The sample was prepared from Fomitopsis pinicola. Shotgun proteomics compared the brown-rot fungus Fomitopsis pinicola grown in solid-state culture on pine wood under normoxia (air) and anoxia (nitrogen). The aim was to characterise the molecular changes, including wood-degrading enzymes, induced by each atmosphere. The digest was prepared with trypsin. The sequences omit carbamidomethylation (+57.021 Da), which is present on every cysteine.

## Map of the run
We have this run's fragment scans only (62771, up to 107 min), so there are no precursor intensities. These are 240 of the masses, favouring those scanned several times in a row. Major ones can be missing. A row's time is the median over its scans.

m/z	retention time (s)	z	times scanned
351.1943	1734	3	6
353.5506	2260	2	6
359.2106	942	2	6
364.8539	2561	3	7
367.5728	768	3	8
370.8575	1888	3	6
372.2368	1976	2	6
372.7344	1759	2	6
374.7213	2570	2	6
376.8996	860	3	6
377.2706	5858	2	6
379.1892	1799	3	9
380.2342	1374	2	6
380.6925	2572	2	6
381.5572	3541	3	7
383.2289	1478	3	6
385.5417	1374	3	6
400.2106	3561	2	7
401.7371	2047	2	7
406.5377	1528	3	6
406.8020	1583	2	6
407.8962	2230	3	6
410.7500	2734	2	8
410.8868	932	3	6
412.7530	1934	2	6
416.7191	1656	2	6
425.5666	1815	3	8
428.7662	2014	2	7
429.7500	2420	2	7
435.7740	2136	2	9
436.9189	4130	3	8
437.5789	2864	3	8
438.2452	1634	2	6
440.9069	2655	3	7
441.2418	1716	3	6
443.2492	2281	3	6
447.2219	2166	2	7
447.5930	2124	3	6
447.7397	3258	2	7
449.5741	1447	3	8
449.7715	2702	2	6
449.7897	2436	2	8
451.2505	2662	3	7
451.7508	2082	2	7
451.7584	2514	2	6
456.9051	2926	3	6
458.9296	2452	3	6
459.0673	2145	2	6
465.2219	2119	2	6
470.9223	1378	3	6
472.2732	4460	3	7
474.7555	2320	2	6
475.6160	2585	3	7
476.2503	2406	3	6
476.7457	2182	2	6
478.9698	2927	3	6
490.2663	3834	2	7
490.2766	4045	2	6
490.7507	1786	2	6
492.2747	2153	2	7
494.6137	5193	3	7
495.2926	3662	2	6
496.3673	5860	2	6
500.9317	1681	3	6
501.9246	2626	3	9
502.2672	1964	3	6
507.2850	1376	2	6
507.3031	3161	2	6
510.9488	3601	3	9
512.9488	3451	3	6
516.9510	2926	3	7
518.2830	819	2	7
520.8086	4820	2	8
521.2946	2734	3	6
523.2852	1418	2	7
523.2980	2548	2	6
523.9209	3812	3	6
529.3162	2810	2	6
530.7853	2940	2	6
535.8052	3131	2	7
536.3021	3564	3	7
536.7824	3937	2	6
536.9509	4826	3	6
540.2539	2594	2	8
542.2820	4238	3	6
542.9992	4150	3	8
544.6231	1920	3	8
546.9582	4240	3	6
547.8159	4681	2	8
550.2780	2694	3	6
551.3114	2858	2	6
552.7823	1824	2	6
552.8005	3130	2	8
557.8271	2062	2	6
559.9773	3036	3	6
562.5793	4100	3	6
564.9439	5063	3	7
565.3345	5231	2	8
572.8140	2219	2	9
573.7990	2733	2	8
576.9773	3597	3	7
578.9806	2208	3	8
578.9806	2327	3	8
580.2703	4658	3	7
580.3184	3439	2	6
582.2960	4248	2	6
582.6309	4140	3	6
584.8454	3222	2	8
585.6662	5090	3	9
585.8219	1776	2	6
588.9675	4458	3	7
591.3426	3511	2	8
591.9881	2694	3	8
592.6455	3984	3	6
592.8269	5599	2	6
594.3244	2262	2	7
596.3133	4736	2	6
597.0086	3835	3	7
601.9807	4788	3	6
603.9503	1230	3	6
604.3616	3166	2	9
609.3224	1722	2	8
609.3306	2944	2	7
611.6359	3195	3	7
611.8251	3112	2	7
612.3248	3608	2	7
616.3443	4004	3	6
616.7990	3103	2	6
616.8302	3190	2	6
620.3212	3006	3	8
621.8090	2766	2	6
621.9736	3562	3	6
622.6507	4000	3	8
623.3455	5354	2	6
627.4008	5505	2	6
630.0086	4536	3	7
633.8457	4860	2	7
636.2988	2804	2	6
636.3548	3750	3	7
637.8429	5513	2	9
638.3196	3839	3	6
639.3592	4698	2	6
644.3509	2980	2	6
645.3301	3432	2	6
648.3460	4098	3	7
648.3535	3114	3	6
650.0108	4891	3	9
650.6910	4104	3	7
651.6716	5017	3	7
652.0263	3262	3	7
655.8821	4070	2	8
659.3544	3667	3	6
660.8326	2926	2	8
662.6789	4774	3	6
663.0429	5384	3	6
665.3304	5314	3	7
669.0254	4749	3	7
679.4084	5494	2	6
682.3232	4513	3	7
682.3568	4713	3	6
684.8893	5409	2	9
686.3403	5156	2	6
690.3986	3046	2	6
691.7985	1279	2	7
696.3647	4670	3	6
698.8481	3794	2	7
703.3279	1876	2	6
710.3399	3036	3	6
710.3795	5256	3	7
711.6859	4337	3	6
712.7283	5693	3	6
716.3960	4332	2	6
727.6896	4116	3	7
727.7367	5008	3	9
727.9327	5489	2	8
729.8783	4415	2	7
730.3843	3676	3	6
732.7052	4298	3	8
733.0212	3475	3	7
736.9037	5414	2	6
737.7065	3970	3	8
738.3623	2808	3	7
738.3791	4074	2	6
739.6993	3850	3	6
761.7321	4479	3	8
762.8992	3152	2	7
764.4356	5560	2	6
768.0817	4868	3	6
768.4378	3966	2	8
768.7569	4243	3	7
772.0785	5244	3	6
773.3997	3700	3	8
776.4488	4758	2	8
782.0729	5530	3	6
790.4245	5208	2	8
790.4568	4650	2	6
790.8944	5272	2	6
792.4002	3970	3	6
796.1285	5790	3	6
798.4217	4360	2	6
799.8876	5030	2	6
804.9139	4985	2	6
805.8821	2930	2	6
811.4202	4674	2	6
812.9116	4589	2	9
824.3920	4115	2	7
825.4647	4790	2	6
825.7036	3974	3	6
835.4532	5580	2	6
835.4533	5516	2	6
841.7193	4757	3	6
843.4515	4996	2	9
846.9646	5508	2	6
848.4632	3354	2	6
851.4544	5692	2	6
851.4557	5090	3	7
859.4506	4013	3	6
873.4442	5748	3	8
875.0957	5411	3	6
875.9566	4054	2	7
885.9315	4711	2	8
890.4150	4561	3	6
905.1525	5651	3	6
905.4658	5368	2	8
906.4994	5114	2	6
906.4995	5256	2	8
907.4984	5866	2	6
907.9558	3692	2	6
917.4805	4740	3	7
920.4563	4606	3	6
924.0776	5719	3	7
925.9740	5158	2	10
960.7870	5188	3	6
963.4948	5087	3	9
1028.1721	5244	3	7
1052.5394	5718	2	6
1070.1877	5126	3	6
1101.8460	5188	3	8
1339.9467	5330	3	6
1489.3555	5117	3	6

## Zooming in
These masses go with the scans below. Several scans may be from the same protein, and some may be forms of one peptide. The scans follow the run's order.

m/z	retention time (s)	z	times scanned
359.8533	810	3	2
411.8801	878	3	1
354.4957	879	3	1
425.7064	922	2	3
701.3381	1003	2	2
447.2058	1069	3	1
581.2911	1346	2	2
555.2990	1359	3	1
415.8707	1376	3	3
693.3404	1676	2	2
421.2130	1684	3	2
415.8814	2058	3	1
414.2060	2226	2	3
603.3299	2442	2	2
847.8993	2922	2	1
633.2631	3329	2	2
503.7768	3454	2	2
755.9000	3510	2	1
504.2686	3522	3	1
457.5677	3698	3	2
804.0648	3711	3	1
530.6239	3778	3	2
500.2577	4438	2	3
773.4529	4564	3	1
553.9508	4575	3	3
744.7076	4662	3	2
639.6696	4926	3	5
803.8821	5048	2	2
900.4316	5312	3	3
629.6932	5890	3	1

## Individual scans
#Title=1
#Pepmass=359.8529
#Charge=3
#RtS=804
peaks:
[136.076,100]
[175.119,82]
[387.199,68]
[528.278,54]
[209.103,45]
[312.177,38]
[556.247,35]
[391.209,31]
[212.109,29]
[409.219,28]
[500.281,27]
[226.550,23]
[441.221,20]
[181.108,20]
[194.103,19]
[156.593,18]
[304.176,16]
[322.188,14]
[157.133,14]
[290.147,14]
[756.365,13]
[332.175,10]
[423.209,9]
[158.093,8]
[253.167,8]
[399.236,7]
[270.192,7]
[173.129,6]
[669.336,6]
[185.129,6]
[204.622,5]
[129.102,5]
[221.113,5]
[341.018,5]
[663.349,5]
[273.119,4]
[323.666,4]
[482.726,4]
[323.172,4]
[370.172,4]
Suggested sequence: HALSLDEHR, probability 0.99
Peaks accounted for: 175.119: y1; 209.103: b2; 312.177: y2; 556.247: y4; 391.209: b4-H2O; 212.109: y3-H2O^2; 409.219: b4; 441.221: y3; 181.108: a2; 156.593: y2^2; 304.176: b3-H2O; 322.188: b3; 157.133: internal AL-CO; 756.365: y6; 423.209: y3-H2O; 158.093: y1-NH3; 669.336: y5; 185.129: internal AL; 221.113: y3^2; 370.172: y6-NH3^2

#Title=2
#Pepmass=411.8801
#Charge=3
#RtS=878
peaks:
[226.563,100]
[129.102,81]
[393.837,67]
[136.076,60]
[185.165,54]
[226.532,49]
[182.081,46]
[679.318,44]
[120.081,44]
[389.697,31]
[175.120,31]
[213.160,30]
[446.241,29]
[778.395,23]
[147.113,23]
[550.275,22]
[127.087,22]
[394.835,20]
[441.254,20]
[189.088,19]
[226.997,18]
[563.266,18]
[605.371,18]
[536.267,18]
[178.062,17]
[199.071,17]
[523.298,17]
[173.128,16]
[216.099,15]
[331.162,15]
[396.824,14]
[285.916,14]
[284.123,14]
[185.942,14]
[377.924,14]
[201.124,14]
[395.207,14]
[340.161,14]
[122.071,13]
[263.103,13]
Suggested sequence: NEVIVESCKR, probability 0.99
Peaks accounted for: 679.318: y5; 389.697: y6^2; 175.120: y1; 446.241: y7^2; 778.395: y6; 550.275: y4; 216.099: a2; 331.162: y5-H2O^2; 340.161: y5^2

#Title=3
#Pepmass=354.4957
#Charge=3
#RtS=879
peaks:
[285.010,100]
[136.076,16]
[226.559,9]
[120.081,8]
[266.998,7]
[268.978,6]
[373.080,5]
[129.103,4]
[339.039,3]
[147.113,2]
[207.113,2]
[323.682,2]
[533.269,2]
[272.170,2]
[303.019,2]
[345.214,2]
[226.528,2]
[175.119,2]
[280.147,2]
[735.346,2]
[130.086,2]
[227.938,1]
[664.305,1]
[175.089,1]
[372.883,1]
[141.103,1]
Suggested sequence: YYAMDRDK, probability 0.90
Peaks accounted for: 136.076: Imm-Y; 129.103: y1-H2O; 147.113: y1; 533.269: y4; 735.346: y6; 130.086: y1-NH3; 664.305: y5

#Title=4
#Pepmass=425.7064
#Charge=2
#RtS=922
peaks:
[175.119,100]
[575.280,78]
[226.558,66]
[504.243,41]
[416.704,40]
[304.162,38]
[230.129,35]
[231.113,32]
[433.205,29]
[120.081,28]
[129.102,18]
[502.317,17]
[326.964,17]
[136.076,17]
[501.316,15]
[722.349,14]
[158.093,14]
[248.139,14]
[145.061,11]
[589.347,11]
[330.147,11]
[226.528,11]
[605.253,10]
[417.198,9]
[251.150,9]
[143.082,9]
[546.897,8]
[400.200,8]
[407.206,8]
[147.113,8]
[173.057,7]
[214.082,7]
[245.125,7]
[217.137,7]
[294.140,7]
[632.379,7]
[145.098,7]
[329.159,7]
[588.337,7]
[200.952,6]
Suggested sequence: QFAAEER, probability 0.99
Peaks accounted for: 175.119: y1; 575.280: y5; 504.243: y4; 416.704: precursor-H2O^2; 304.162: y2; 433.205: y3; 120.081: Imm-F; 722.349: y6; 158.093: y1-NH3; 248.139: a2; 330.147: b3-NH3; 417.198: precursor-NH3^2; 143.082: internal AA; 400.200: b4-H2O; 329.159: b3-H2O

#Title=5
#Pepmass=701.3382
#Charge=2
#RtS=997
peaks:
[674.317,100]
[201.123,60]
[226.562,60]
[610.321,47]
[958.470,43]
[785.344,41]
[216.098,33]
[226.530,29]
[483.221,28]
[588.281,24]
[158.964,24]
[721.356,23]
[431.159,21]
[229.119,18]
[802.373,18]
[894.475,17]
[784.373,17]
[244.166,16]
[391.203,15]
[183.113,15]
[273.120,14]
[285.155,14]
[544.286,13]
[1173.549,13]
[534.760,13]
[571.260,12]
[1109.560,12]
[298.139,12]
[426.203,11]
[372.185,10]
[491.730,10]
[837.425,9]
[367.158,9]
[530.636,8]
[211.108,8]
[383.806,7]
Suggested sequence: EVSQGVQPGEM(+15.99)PK, probability 0.99
Peaks accounted for: 674.317: y6; 201.123: a2; 610.321: y6-CH4SO; 958.470: y9; 785.344: y7-NH3; 216.098: internal SQ; 483.221: b5-H2O; 431.159: internal PGEM(+15.99); 229.119: b2; 802.373: y7; 894.475: y9-CH4SO; 784.373: y7-H2O; 244.166: y2; 391.203: y3; 273.120: internal SQG; 285.155: internal QGV; 1173.549: y11; 534.760: y10-H2O^2; 1109.560: y11-CH4SO; 298.139: b3-H2O; 426.203: b4-H2O; 211.108: b2-H2O

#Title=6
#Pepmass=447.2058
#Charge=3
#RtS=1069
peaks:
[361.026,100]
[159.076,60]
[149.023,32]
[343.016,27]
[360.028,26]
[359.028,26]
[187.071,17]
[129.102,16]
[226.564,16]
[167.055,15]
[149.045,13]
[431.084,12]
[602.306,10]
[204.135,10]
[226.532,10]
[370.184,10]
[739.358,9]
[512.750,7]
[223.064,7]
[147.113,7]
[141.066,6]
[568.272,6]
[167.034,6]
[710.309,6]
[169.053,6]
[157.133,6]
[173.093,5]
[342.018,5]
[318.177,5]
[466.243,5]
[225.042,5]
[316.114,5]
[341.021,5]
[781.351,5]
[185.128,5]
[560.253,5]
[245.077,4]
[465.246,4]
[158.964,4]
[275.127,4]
Suggested sequence: DAEDAVHHFNGK, probability 0.99
Peaks accounted for: 159.076: a2; 187.071: b2; 129.102: y1-H2O; 602.306: y5; 204.135: y2; 370.184: y6^2; 739.358: y6; 512.750: y9^2; 147.113: y1; 568.272: y10-H2O^2; 318.177: y3; 316.114: b3; 465.246: y4

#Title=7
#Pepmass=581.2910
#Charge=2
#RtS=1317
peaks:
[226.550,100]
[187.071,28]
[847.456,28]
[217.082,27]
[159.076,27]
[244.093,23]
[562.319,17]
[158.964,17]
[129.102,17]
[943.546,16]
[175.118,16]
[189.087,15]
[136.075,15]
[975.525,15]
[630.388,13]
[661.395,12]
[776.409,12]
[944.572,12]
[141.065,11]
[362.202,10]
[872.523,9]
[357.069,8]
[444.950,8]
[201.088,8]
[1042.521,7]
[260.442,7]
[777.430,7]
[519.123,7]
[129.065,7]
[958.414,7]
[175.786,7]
Suggested sequence: GEGAADVSLSQK, probability 0.99
Peaks accounted for: 187.071: b2; 847.456: y8; 159.076: a2; 244.093: b3; 562.319: y5; 129.102: y1-H2O; 975.525: y10; 661.395: y6; 776.409: y7; 362.202: y3

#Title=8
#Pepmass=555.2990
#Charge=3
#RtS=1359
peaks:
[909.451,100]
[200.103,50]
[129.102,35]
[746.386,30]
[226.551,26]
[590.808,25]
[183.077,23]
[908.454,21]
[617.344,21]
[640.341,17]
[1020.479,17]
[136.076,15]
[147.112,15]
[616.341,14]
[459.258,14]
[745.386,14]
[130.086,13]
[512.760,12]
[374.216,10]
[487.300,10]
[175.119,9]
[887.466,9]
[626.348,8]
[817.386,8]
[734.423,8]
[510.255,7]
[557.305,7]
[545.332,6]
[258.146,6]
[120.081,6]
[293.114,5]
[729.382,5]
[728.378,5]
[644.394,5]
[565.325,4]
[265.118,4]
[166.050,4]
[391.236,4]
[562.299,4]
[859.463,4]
Suggested sequence: GGEYKPNAIFKPSQK, probability 0.90
Peaks accounted for: 129.102: y1-H2O; 136.076: Imm-Y; 147.112: y1; 459.258: y4; 130.086: y1-NH3; 817.386: b8; 734.423: y6; 258.146: y2-NH3; 120.081: Imm-F; 565.325: y10^2

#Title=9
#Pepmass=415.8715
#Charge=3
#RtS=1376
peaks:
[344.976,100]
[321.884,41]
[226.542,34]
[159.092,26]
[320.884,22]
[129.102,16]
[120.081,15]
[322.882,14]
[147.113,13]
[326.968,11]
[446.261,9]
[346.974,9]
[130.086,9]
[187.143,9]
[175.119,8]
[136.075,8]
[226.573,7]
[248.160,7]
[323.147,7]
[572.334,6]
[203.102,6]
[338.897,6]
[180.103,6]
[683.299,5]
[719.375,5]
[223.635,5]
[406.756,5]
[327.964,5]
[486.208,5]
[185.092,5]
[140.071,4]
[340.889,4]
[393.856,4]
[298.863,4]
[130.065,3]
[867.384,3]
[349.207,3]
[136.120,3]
Suggested sequence: ANHYQWPTTK, probability 0.99
Peaks accounted for: 159.092: Imm-W; 129.102: y1-H2O; 147.113: y1; 446.261: y4; 130.086: y1-NH3; 136.075: Imm-Y; 248.160: y2; 323.147: b3; 223.635: y4^2; 486.208: b4; 349.207: y3

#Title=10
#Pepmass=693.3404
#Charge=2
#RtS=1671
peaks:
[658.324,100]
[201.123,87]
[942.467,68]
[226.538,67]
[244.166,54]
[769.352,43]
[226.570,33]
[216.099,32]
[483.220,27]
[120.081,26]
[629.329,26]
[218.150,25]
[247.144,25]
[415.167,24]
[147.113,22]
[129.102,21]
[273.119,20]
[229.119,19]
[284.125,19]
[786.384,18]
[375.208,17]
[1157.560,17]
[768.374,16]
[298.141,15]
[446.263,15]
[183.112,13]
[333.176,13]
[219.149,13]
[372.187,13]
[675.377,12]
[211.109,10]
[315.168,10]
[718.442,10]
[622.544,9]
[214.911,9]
Against scan 5, this peptide measures about 16.00 Da lighter. The peaks in common include that scan's b2 and y2. Shifted by that mass: that scan's y3 to 375.208, y6 to 658.324, y7 to 786.384, y9 to 942.467, y11 to 1157.560.
Suggested sequence: EVSQGVQPGEMPK, probability 0.99
Peaks accounted for: 658.324: y6; 201.123: a2; 942.467: y9; 244.166: y2; 769.352: y7-NH3; 216.099: internal SQ; 483.220: b5-H2O; 415.167: internal PGEM; 147.113: y1; 129.102: y1-H2O; 273.119: internal SQG; 229.119: b2; 284.125: internal PGE; 786.384: y7; 375.208: y3; 1157.560: y11; 768.374: y7-H2O; 298.141: b3-H2O; 372.187: internal VSQG; 211.109: b2-H2O; 315.168: internal VSQ

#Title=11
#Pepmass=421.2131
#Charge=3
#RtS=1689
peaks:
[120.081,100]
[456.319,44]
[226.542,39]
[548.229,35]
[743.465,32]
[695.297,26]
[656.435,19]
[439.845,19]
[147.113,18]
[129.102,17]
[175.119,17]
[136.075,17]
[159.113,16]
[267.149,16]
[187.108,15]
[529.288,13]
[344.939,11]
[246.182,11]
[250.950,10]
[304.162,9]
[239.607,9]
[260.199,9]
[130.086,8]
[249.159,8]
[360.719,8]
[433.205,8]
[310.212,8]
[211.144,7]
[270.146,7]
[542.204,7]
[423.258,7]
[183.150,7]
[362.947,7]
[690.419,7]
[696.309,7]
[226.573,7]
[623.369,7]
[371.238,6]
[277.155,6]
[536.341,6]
Suggested sequence: M(+15.99)AHADPSLYIK, probability 0.90
Peaks accounted for: 147.113: y1; 129.102: y1-H2O; 136.075: Imm-Y; 260.199: y2; 130.086: y1-NH3; 360.719: y6^2; 542.204: b5; 423.258: y3; 623.369: y5; 536.341: y4

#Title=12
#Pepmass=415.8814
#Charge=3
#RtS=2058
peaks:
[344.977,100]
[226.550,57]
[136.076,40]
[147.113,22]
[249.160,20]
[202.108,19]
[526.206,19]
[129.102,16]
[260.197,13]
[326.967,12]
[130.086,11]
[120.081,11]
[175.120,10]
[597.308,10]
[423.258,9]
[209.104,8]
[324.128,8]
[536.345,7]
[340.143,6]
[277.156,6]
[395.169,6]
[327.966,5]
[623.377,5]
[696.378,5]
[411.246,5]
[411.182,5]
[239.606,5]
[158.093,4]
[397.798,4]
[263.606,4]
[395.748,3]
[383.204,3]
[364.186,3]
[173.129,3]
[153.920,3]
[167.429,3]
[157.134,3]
Compared with scan 11, this peptide measures about 16.00 Da lighter. Recurring here: that scan's y1, y2, y3, y4 and y5. Shifted by that mass: that scan's b5 to 526.206.
Suggested sequence: MAHADPSLYIK, probability 0.99
Peaks accounted for: 136.076: Imm-Y; 147.113: y1; 526.206: b5; 129.102: y1-H2O; 260.197: y2; 130.086: y1-NH3; 423.258: y3; 324.128: internal HAD; 536.345: y4; 340.143: b3; 395.169: internal AHAD; 623.377: y5; 411.182: b4; 263.606: b5^2; 364.186: internal SLY

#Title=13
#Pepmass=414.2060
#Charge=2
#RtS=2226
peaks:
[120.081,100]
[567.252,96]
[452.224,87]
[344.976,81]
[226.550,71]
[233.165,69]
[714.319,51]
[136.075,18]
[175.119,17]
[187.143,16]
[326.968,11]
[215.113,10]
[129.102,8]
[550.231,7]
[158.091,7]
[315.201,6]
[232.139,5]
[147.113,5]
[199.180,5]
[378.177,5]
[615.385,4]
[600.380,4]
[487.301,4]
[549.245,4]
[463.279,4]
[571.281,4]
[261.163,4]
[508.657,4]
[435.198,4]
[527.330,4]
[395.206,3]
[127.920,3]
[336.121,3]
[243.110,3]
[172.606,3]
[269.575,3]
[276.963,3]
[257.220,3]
Suggested sequence: LFDGYGR, probability 0.99
Peaks accounted for: 120.081: Imm-F; 567.252: y5; 452.224: y4; 233.165: a2; 714.319: y6; 136.075: Imm-Y; 175.119: y1; 215.113: y2-NH3; 550.231: y5-NH3; 158.091: y1-NH3; 232.139: y2; 378.177: y3-NH3; 549.245: y5-H2O; 261.163: b2; 435.198: y4-NH3; 395.206: y3; 336.121: internal DGY

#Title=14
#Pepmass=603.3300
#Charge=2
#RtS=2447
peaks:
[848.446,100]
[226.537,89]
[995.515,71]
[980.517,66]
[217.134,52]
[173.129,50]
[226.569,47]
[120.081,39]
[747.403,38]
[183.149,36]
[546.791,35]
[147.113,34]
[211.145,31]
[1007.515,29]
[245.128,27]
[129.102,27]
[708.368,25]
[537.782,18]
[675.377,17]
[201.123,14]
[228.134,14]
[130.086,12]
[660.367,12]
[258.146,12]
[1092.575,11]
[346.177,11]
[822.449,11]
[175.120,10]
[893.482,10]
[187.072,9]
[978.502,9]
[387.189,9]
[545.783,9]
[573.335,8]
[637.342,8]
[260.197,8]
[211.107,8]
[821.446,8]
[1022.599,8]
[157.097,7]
Suggested sequence: LPFTSSNQAIK, probability 0.99
Peaks accounted for: 848.446: y8; 995.515: y9; 217.134: internal PF-CO; 120.081: Imm-F; 747.403: y7; 183.149: a2; 546.791: y10^2; 147.113: y1; 211.145: b2; 245.128: internal PF; 129.102: y1-H2O; 537.782: y10-H2O^2; 130.086: y1-NH3; 660.367: y6; 1092.575: y10; 346.177: internal PFT; 573.335: y5; 260.197: y2
Probably mixed in: VQSAFSQITAR, charge 2, m/z 604.33; its peaks: 175.120: y1; 228.134: b2; 675.377: y6; 822.449: y7; 893.482: y8; 980.517: y9

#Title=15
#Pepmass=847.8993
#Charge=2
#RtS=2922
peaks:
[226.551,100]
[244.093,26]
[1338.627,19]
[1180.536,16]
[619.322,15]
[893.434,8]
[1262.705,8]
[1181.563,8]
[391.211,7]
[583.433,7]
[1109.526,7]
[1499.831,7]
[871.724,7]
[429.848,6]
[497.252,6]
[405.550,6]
Suggested sequence: GDAISAADTTNMDTIAK, probability 0.90
Peaks accounted for: 244.093: b3; 1338.627: y13; 1180.536: y11; 893.434: y8; 1109.526: y10

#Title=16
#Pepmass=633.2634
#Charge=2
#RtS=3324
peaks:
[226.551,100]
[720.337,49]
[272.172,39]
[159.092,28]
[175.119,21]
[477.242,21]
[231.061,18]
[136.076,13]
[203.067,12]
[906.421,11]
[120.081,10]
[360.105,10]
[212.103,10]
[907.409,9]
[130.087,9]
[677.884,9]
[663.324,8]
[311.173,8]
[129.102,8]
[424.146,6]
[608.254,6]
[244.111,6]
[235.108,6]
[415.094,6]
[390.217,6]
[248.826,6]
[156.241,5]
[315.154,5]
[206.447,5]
Suggested sequence: DDEWGWSQSR, probability 0.99
Peaks accounted for: 720.337: y6; 159.092: Imm-W; 175.119: y1; 477.242: y4; 231.061: b2; 203.067: a2; 906.421: y7; 360.105: b3; 663.324: y5; 244.111: internal WG

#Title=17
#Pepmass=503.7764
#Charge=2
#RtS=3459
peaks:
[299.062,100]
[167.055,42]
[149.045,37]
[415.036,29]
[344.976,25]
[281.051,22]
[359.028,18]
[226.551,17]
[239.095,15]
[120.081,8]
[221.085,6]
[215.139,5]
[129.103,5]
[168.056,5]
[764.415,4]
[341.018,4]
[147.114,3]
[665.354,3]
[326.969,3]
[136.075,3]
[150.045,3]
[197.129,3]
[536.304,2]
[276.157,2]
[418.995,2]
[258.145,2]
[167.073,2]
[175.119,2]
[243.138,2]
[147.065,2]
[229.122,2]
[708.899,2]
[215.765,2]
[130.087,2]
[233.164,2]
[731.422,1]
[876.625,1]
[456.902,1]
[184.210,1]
Suggested sequence: ELVEFIEK, probability 0.90
Peaks accounted for: 120.081: Imm-F; 215.139: a2; 129.103: y1-H2O; 764.415: y6; 147.114: y1; 665.354: y5; 536.304: y4; 276.157: y2; 258.145: y2-H2O; 243.138: b2; 130.087: y1-NH3

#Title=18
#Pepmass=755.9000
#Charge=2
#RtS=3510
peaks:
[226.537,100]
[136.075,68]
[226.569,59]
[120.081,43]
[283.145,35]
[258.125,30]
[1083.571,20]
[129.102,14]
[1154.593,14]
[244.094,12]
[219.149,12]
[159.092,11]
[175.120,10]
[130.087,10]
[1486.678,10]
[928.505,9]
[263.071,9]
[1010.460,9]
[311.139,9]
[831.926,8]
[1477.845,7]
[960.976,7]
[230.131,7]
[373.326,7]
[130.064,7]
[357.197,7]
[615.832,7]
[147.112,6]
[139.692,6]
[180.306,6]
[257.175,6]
Suggested sequence: AWVATTGNLVWHR, probability 0.90
Peaks accounted for: 258.125: b2; 1083.571: y9; 1154.593: y10; 159.092: Imm-W; 175.120: y1; 230.131: a2; 357.197: b3

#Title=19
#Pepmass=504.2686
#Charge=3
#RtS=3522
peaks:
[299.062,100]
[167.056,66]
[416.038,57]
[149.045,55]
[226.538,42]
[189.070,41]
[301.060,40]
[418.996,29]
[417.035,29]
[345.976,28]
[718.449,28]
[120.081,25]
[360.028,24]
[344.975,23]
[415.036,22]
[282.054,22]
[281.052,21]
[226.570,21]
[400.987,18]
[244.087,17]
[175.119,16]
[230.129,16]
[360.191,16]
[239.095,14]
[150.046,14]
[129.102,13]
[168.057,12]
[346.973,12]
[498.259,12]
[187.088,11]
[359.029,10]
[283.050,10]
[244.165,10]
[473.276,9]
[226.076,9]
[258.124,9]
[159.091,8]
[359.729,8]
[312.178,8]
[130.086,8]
Suggested sequence: AWVATTGNLVWHR, probability 0.90
Peaks accounted for: 175.119: y1; 230.129: a2; 498.259: y3; 258.124: b2; 159.091: Imm-W; 312.178: y2

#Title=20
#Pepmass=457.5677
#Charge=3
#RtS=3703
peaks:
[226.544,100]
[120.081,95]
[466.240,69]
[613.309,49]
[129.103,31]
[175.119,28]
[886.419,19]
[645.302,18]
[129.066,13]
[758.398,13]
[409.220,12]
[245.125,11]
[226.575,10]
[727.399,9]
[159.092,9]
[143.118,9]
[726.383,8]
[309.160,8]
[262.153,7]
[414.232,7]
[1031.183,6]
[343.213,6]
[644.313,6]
Suggested sequence: AGDKICLFGFSR, probability 0.99
Peaks accounted for: 120.081: Imm-F; 466.240: y4; 613.309: y5; 175.119: y1; 886.419: y7; 645.302: b6; 129.066: b2; 409.220: y3; 245.125: y2-NH3; 726.383: y6; 262.153: y2; 414.232: internal GDKI

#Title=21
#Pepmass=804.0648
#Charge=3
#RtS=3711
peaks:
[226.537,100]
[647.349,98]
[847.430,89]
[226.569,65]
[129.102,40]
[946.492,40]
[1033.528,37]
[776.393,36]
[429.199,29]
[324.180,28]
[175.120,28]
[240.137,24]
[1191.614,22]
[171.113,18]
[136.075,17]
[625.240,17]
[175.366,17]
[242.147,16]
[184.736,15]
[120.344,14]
Suggested sequence: LGEELQYEKESASVAEPEFVR, probability 0.90
Peaks accounted for: 647.349: y5; 847.430: y7; 946.492: y8; 1033.528: y9; 776.393: y6; 429.199: b4; 324.180: y5^2; 175.120: y1; 1191.614: y11; 171.113: b2; 136.075: Imm-Y

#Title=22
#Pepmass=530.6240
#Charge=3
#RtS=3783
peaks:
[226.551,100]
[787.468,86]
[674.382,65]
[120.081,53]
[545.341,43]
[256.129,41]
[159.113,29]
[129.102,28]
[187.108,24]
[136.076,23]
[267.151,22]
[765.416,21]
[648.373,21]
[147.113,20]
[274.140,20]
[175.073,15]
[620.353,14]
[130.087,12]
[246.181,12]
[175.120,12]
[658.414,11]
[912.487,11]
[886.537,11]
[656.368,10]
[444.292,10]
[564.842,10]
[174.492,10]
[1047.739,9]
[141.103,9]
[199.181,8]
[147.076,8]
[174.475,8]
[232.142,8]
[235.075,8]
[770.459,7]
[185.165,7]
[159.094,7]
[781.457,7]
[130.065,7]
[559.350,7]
Suggested sequence: M(+15.99)SVQGVADKVAELVK, probability 0.90
Peaks accounted for: 129.102: y1-H2O; 147.113: y1; 620.353: y12-NH3^2; 130.087: y1-NH3; 246.181: y2; 658.414: y6; 564.842: y11^2; 235.075: b2; 559.350: y5
Probably mixed in: SSVLETIVGR, charge 2, m/z 530.80; its peaks: 175.073: b2; 175.120: y1; 232.142: y2; 274.140: b3; 444.292: y4; 545.341: y5; 674.382: y6; 787.468: y7; 886.537: y8

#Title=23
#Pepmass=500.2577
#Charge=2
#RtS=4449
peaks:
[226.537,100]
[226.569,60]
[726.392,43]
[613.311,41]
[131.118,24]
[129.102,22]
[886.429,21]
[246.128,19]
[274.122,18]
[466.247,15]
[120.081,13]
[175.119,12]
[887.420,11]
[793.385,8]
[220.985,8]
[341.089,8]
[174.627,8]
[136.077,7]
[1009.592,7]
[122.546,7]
Compared with scan 20, this peptide measures about 371.18 Da lighter. The peaks in common include scan 20's y1, y4, y5, y6 and y7. Shifted by that mass: that scan's b6 to 274.122 (b2 here).
Suggested sequence: ICLFGFSR, probability 0.99
Peaks accounted for: 726.392: y6; 613.311: y5; 886.429: y7; 246.128: a2; 274.122: b2; 466.247: y4; 120.081: Imm-F; 175.119: y1

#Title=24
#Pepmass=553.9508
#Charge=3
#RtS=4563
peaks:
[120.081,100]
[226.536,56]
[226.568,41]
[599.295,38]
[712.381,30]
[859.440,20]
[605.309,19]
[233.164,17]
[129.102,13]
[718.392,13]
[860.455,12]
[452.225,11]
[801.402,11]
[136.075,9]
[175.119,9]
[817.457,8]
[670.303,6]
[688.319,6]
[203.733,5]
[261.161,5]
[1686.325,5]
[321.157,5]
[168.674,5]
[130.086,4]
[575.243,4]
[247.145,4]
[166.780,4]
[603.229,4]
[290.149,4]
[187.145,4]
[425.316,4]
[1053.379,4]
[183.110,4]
Suggested sequence: IKDDDTLFLFNYR, probability 0.99
Peaks accounted for: 120.081: Imm-F; 599.295: y4; 712.381: y5; 859.440: y6; 233.164: internal LF-CO; 452.225: y3; 801.402: b7; 136.075: Imm-Y; 175.119: y1; 670.303: b6-H2O; 688.319: b6; 261.161: internal LF; 321.157: y2-NH3
Probably mixed in: AAFVLPEFGR, charge 2, m/z 553.80; its peaks: 290.149: b3; 605.309: y5; 718.392: y6; 817.457: y7

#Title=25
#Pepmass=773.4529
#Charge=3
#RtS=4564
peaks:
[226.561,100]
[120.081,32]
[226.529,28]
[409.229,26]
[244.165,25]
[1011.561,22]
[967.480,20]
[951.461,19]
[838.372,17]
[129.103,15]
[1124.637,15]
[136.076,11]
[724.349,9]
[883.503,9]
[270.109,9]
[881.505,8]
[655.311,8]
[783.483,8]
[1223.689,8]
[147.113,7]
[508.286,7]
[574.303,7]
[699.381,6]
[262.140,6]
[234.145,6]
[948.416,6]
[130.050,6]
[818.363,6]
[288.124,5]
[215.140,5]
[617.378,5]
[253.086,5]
Suggested sequence: VREIATILGQLDKPIDVNVPK, probability 0.90
Peaks accounted for: 120.081: b2-NH3^2; 244.165: y2; 129.103: y1-H2O; 1124.637: y10; 881.505: y8; 783.483: b7; 147.113: y1

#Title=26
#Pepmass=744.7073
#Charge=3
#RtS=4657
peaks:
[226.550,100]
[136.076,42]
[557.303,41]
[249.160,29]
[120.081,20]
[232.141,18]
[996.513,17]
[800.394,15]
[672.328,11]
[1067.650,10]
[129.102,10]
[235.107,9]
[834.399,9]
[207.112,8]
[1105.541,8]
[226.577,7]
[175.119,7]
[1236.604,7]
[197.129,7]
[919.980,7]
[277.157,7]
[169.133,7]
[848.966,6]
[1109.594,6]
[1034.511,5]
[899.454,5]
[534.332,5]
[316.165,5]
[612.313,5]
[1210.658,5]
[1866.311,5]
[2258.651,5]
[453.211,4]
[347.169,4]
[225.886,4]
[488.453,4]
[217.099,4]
Suggested sequence: YLNSFPHYTLPVQDPLDGR, probability 0.99
Peaks accounted for: 136.076: Imm-Y; 557.303: y5; 249.160: a2; 120.081: Imm-F; 232.141: y2; 996.513: y9; 800.394: y7; 672.328: y6; 235.107: internal SF; 207.112: internal SF-CO; 175.119: y1; 1236.604: b10; 197.129: internal PV; 277.157: b2; 169.133: internal PV-CO; 1109.594: y10; 899.454: y8; 612.313: internal PHYTL; 1210.658: y11; 347.169: y3; 217.099: internal SF-H2O

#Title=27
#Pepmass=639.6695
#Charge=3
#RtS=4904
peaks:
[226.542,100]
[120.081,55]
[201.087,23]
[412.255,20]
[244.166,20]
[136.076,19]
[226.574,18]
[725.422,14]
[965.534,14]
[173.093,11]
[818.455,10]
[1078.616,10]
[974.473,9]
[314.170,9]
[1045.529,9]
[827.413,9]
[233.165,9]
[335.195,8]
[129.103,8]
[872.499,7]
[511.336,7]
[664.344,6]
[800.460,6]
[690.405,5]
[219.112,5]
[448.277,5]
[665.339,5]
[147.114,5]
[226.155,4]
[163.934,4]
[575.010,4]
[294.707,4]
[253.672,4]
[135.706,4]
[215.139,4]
Suggested sequence: KPFGYAYFAFDVVPAPK, probability 0.99
Peaks accounted for: 120.081: Imm-F; 412.255: y4; 244.166: y2; 136.076: Imm-Y; 725.422: y7; 974.473: b8; 1045.529: b9; 827.413: b7; 129.103: y1-H2O; 872.499: y8; 664.344: b6; 147.114: y1; 226.155: b2
Probably mixed in: AELFQELLSTK, charge 2, m/z 639.85; its peaks: 201.087: b2; 314.170: b3; 335.195: y3; 448.277: y4; 690.405: y6; 965.534: y8; 1078.616: y9

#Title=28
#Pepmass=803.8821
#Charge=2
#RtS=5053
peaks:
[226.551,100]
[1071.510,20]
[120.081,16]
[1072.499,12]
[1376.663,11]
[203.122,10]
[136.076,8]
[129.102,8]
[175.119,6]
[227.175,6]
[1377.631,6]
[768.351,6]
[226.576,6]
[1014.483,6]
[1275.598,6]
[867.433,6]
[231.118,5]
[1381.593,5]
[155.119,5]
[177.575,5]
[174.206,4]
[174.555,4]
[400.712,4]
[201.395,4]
Suggested sequence: VMTGFGFVEFESTR, probability 0.99
Peaks accounted for: 1071.510: y9; 120.081: Imm-F; 1376.663: y12; 203.122: a2; 175.119: y1; 768.351: y6; 1014.483: y8; 1275.598: y11; 867.433: y7; 231.118: b2

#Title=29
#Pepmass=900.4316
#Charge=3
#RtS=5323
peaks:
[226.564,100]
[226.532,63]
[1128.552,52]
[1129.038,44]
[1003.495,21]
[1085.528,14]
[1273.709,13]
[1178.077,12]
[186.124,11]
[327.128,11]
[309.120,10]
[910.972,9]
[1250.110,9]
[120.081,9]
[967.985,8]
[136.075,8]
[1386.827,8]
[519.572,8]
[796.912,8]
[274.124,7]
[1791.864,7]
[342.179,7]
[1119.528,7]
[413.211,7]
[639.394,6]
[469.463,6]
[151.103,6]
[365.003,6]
Suggested sequence: EAGSVSYADIDRDSPGEGILEYLSR, probability 0.60
Peaks accounted for: 1128.552: y20^2; 1003.495: y18^2; 1178.077: y21^2; 327.128: b4-H2O; 1250.110: y23^2; 967.985: y17^2; 136.075: Imm-Y; 1119.528: y20-H2O^2

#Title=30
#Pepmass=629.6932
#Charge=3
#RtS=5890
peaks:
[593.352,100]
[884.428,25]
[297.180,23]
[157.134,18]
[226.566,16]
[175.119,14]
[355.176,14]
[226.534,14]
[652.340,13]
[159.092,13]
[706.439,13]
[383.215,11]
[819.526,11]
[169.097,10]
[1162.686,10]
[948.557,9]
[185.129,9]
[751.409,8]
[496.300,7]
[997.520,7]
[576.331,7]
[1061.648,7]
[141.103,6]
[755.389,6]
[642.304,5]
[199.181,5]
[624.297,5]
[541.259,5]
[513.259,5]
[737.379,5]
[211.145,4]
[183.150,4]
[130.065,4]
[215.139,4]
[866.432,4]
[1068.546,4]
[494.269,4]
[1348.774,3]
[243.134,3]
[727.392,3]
Suggested sequence: LAPAWWTLEIIPLAHR, probability 0.99
Peaks accounted for: 593.352: y5; 297.180: y5^2; 157.134: a2; 175.119: y1; 355.176: internal PAW; 159.092: Imm-W; 706.439: y6; 383.215: y3; 819.526: y7; 169.097: internal AP; 1162.686: y10; 948.557: y8; 185.129: b2; 496.300: y4; 576.331: y5-NH3; 1061.648: y9; 141.103: internal AP-CO; 755.389: internal PAWWTL; 642.304: internal PAWWT; 541.259: internal PAWW; 211.145: internal IP; 183.150: internal IP-CO; 215.139: internal TL; 1068.546: b9; 1348.774: y11; 243.134: internal LE

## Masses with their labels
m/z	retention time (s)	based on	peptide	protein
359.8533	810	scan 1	HALSLDEHR	T6SS Phospholipase effector Tle1-like catalytic domain-containing protein (S8FQ71)
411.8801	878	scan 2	NEVIVESCKR	2,3-bisphosphoglycerate-independent phosphoglycerate mutase (S8E343)
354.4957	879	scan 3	YYAMDRDK	2,3-bisphosphoglycerate-independent phosphoglycerate mutase (S8E343)
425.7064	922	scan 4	QFAAEER	2,3-bisphosphoglycerate-independent phosphoglycerate mutase (S8E343)
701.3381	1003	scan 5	EVSQGVQPGEM(+15.99)PK	T6SS Phospholipase effector Tle1-like catalytic domain-containing protein (S8FQ71)
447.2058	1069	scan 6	DAEDAVHHFNGK	RRM domain-containing protein (S8E2L3)
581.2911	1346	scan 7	GEGAADVSLSQK	Mitochondrial glyco protein (S8E4I2)
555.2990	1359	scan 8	GGEYKPNAIFKPSQK	T6SS Phospholipase effector Tle1-like catalytic domain-containing protein (S8FQ71)
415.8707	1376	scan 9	ANHYQWPTTK	T6SS Phospholipase effector Tle1-like catalytic domain-containing protein (S8FQ71)
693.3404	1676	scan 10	EVSQGVQPGEMPK	T6SS Phospholipase effector Tle1-like catalytic domain-containing protein (S8FQ71)
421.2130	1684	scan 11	M(+15.99)AHADPSLYIK	Epoxide hydrolase N-terminal domain-containing protein (S8FI21)
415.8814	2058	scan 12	MAHADPSLYIK	Epoxide hydrolase N-terminal domain-containing protein (S8FI21)
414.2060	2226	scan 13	LFDGYGR	RRM domain-containing protein (S8E2L3)
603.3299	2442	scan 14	LPFTSSNQAIK	T6SS Phospholipase effector Tle1-like catalytic domain-containing protein (S8FQ71)
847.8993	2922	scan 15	GDAISAADTTNMDTIAK	2,3-bisphosphoglycerate-independent phosphoglycerate mutase (S8E343)
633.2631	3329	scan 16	DDEWGWSQSR	T6SS Phospholipase effector Tle1-like catalytic domain-containing protein (S8FQ71)
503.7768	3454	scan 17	ELVEFIEK	2,3-bisphosphoglycerate-independent phosphoglycerate mutase (S8E343)
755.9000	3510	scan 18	AWVATTGNLVWHR	Epoxide hydrolase N-terminal domain-containing protein (S8FI21)
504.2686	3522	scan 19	AWVATTGNLVWHR	Epoxide hydrolase N-terminal domain-containing protein (S8FI21)
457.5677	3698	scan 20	AGDKICLFGFSR	T6SS Phospholipase effector Tle1-like catalytic domain-containing protein (S8FQ71)
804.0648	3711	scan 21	LGEELQYEKESASVAEPEFVR	Mitochondrial glyco protein (S8E4I2)
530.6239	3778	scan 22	M(+15.99)SVQGVADKVAELVK	2,3-bisphosphoglycerate-independent phosphoglycerate mutase (S8E343)
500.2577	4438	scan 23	ICLFGFSR	T6SS Phospholipase effector Tle1-like catalytic domain-containing protein (S8FQ71)
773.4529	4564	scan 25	VREIATILGQLDKPIDVNVPK	2,3-bisphosphoglycerate-independent phosphoglycerate mutase (S8E343)
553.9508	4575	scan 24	IKDDDTLFLFNYR	2,3-bisphosphoglycerate-independent phosphoglycerate mutase (S8E343)
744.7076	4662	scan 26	YLNSFPHYTLPVQDPLDGR	Epoxide hydrolase N-terminal domain-containing protein (S8FI21)
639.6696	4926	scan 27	KPFGYAYFAFDVVPAPK	Epoxide hydrolase N-terminal domain-containing protein (S8FI21)
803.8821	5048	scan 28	VMTGFGFVEFESTR	RRM domain-containing protein (S8E2L3)
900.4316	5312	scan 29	EAGSVSYADIDRDSPGEGILEYLSR (uncertain)	RRM domain-containing protein (S8E2L3), if the peptide is right
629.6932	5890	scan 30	LAPAWWTLEIIPLAHR	T6SS Phospholipase effector Tle1-like catalytic domain-containing protein (S8FQ71)

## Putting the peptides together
- Scans 1, 5, 8, 9, 10, 14, 16, 20, 23 and 30: 9 peptides of T6SS Phospholipase effector Tle1-like catalytic domain-containing protein (FOMPIDRAFT_1022395, S8FQ71, Fomitopsis schrenkii). These scans cover residues 123-134, 170-179, 210-220, 224-232, 237-259, 442-457 and 505-519 of its 524 residues.
- Scans 2, 3, 4, 15, 17, 22, 24 and 25: 8 peptides of 2,3-bisphosphoglycerate-independent phosphoglycerate mutase (FOMPIDRAFT_1024867, S8E343, Fomitopsis schrenkii). These scans cover residues 26-42, 98-107, 170-177, 190-197, 249-261, 265-285, 348-354 and 371-385 of its 520 residues.
- Scans 6, 13 and 28: 3 peptides of RRM domain-containing protein (FOMPIDRAFT_1031130, S8E2L3, Fomitopsis schrenkii). These scans cover residues 22-28 and 34-59 of its 311 residues. Scan 29 may belong here too.
- Scans 7 and 21: 2 peptides of Mitochondrial glyco protein (FOMPIDRAFT_1024698, S8E4I2, Fomitopsis schrenkii). These scans cover residues 57-89 of its 269 residues.
- Scans 11, 12, 18, 19, 26 and 27: 4 peptides of Epoxide hydrolase N-terminal domain-containing protein (FOMPIDRAFT_1030016, S8FI21, Fomitopsis schrenkii). These scans cover residues 80-98 and 331-371 of its 401 residues.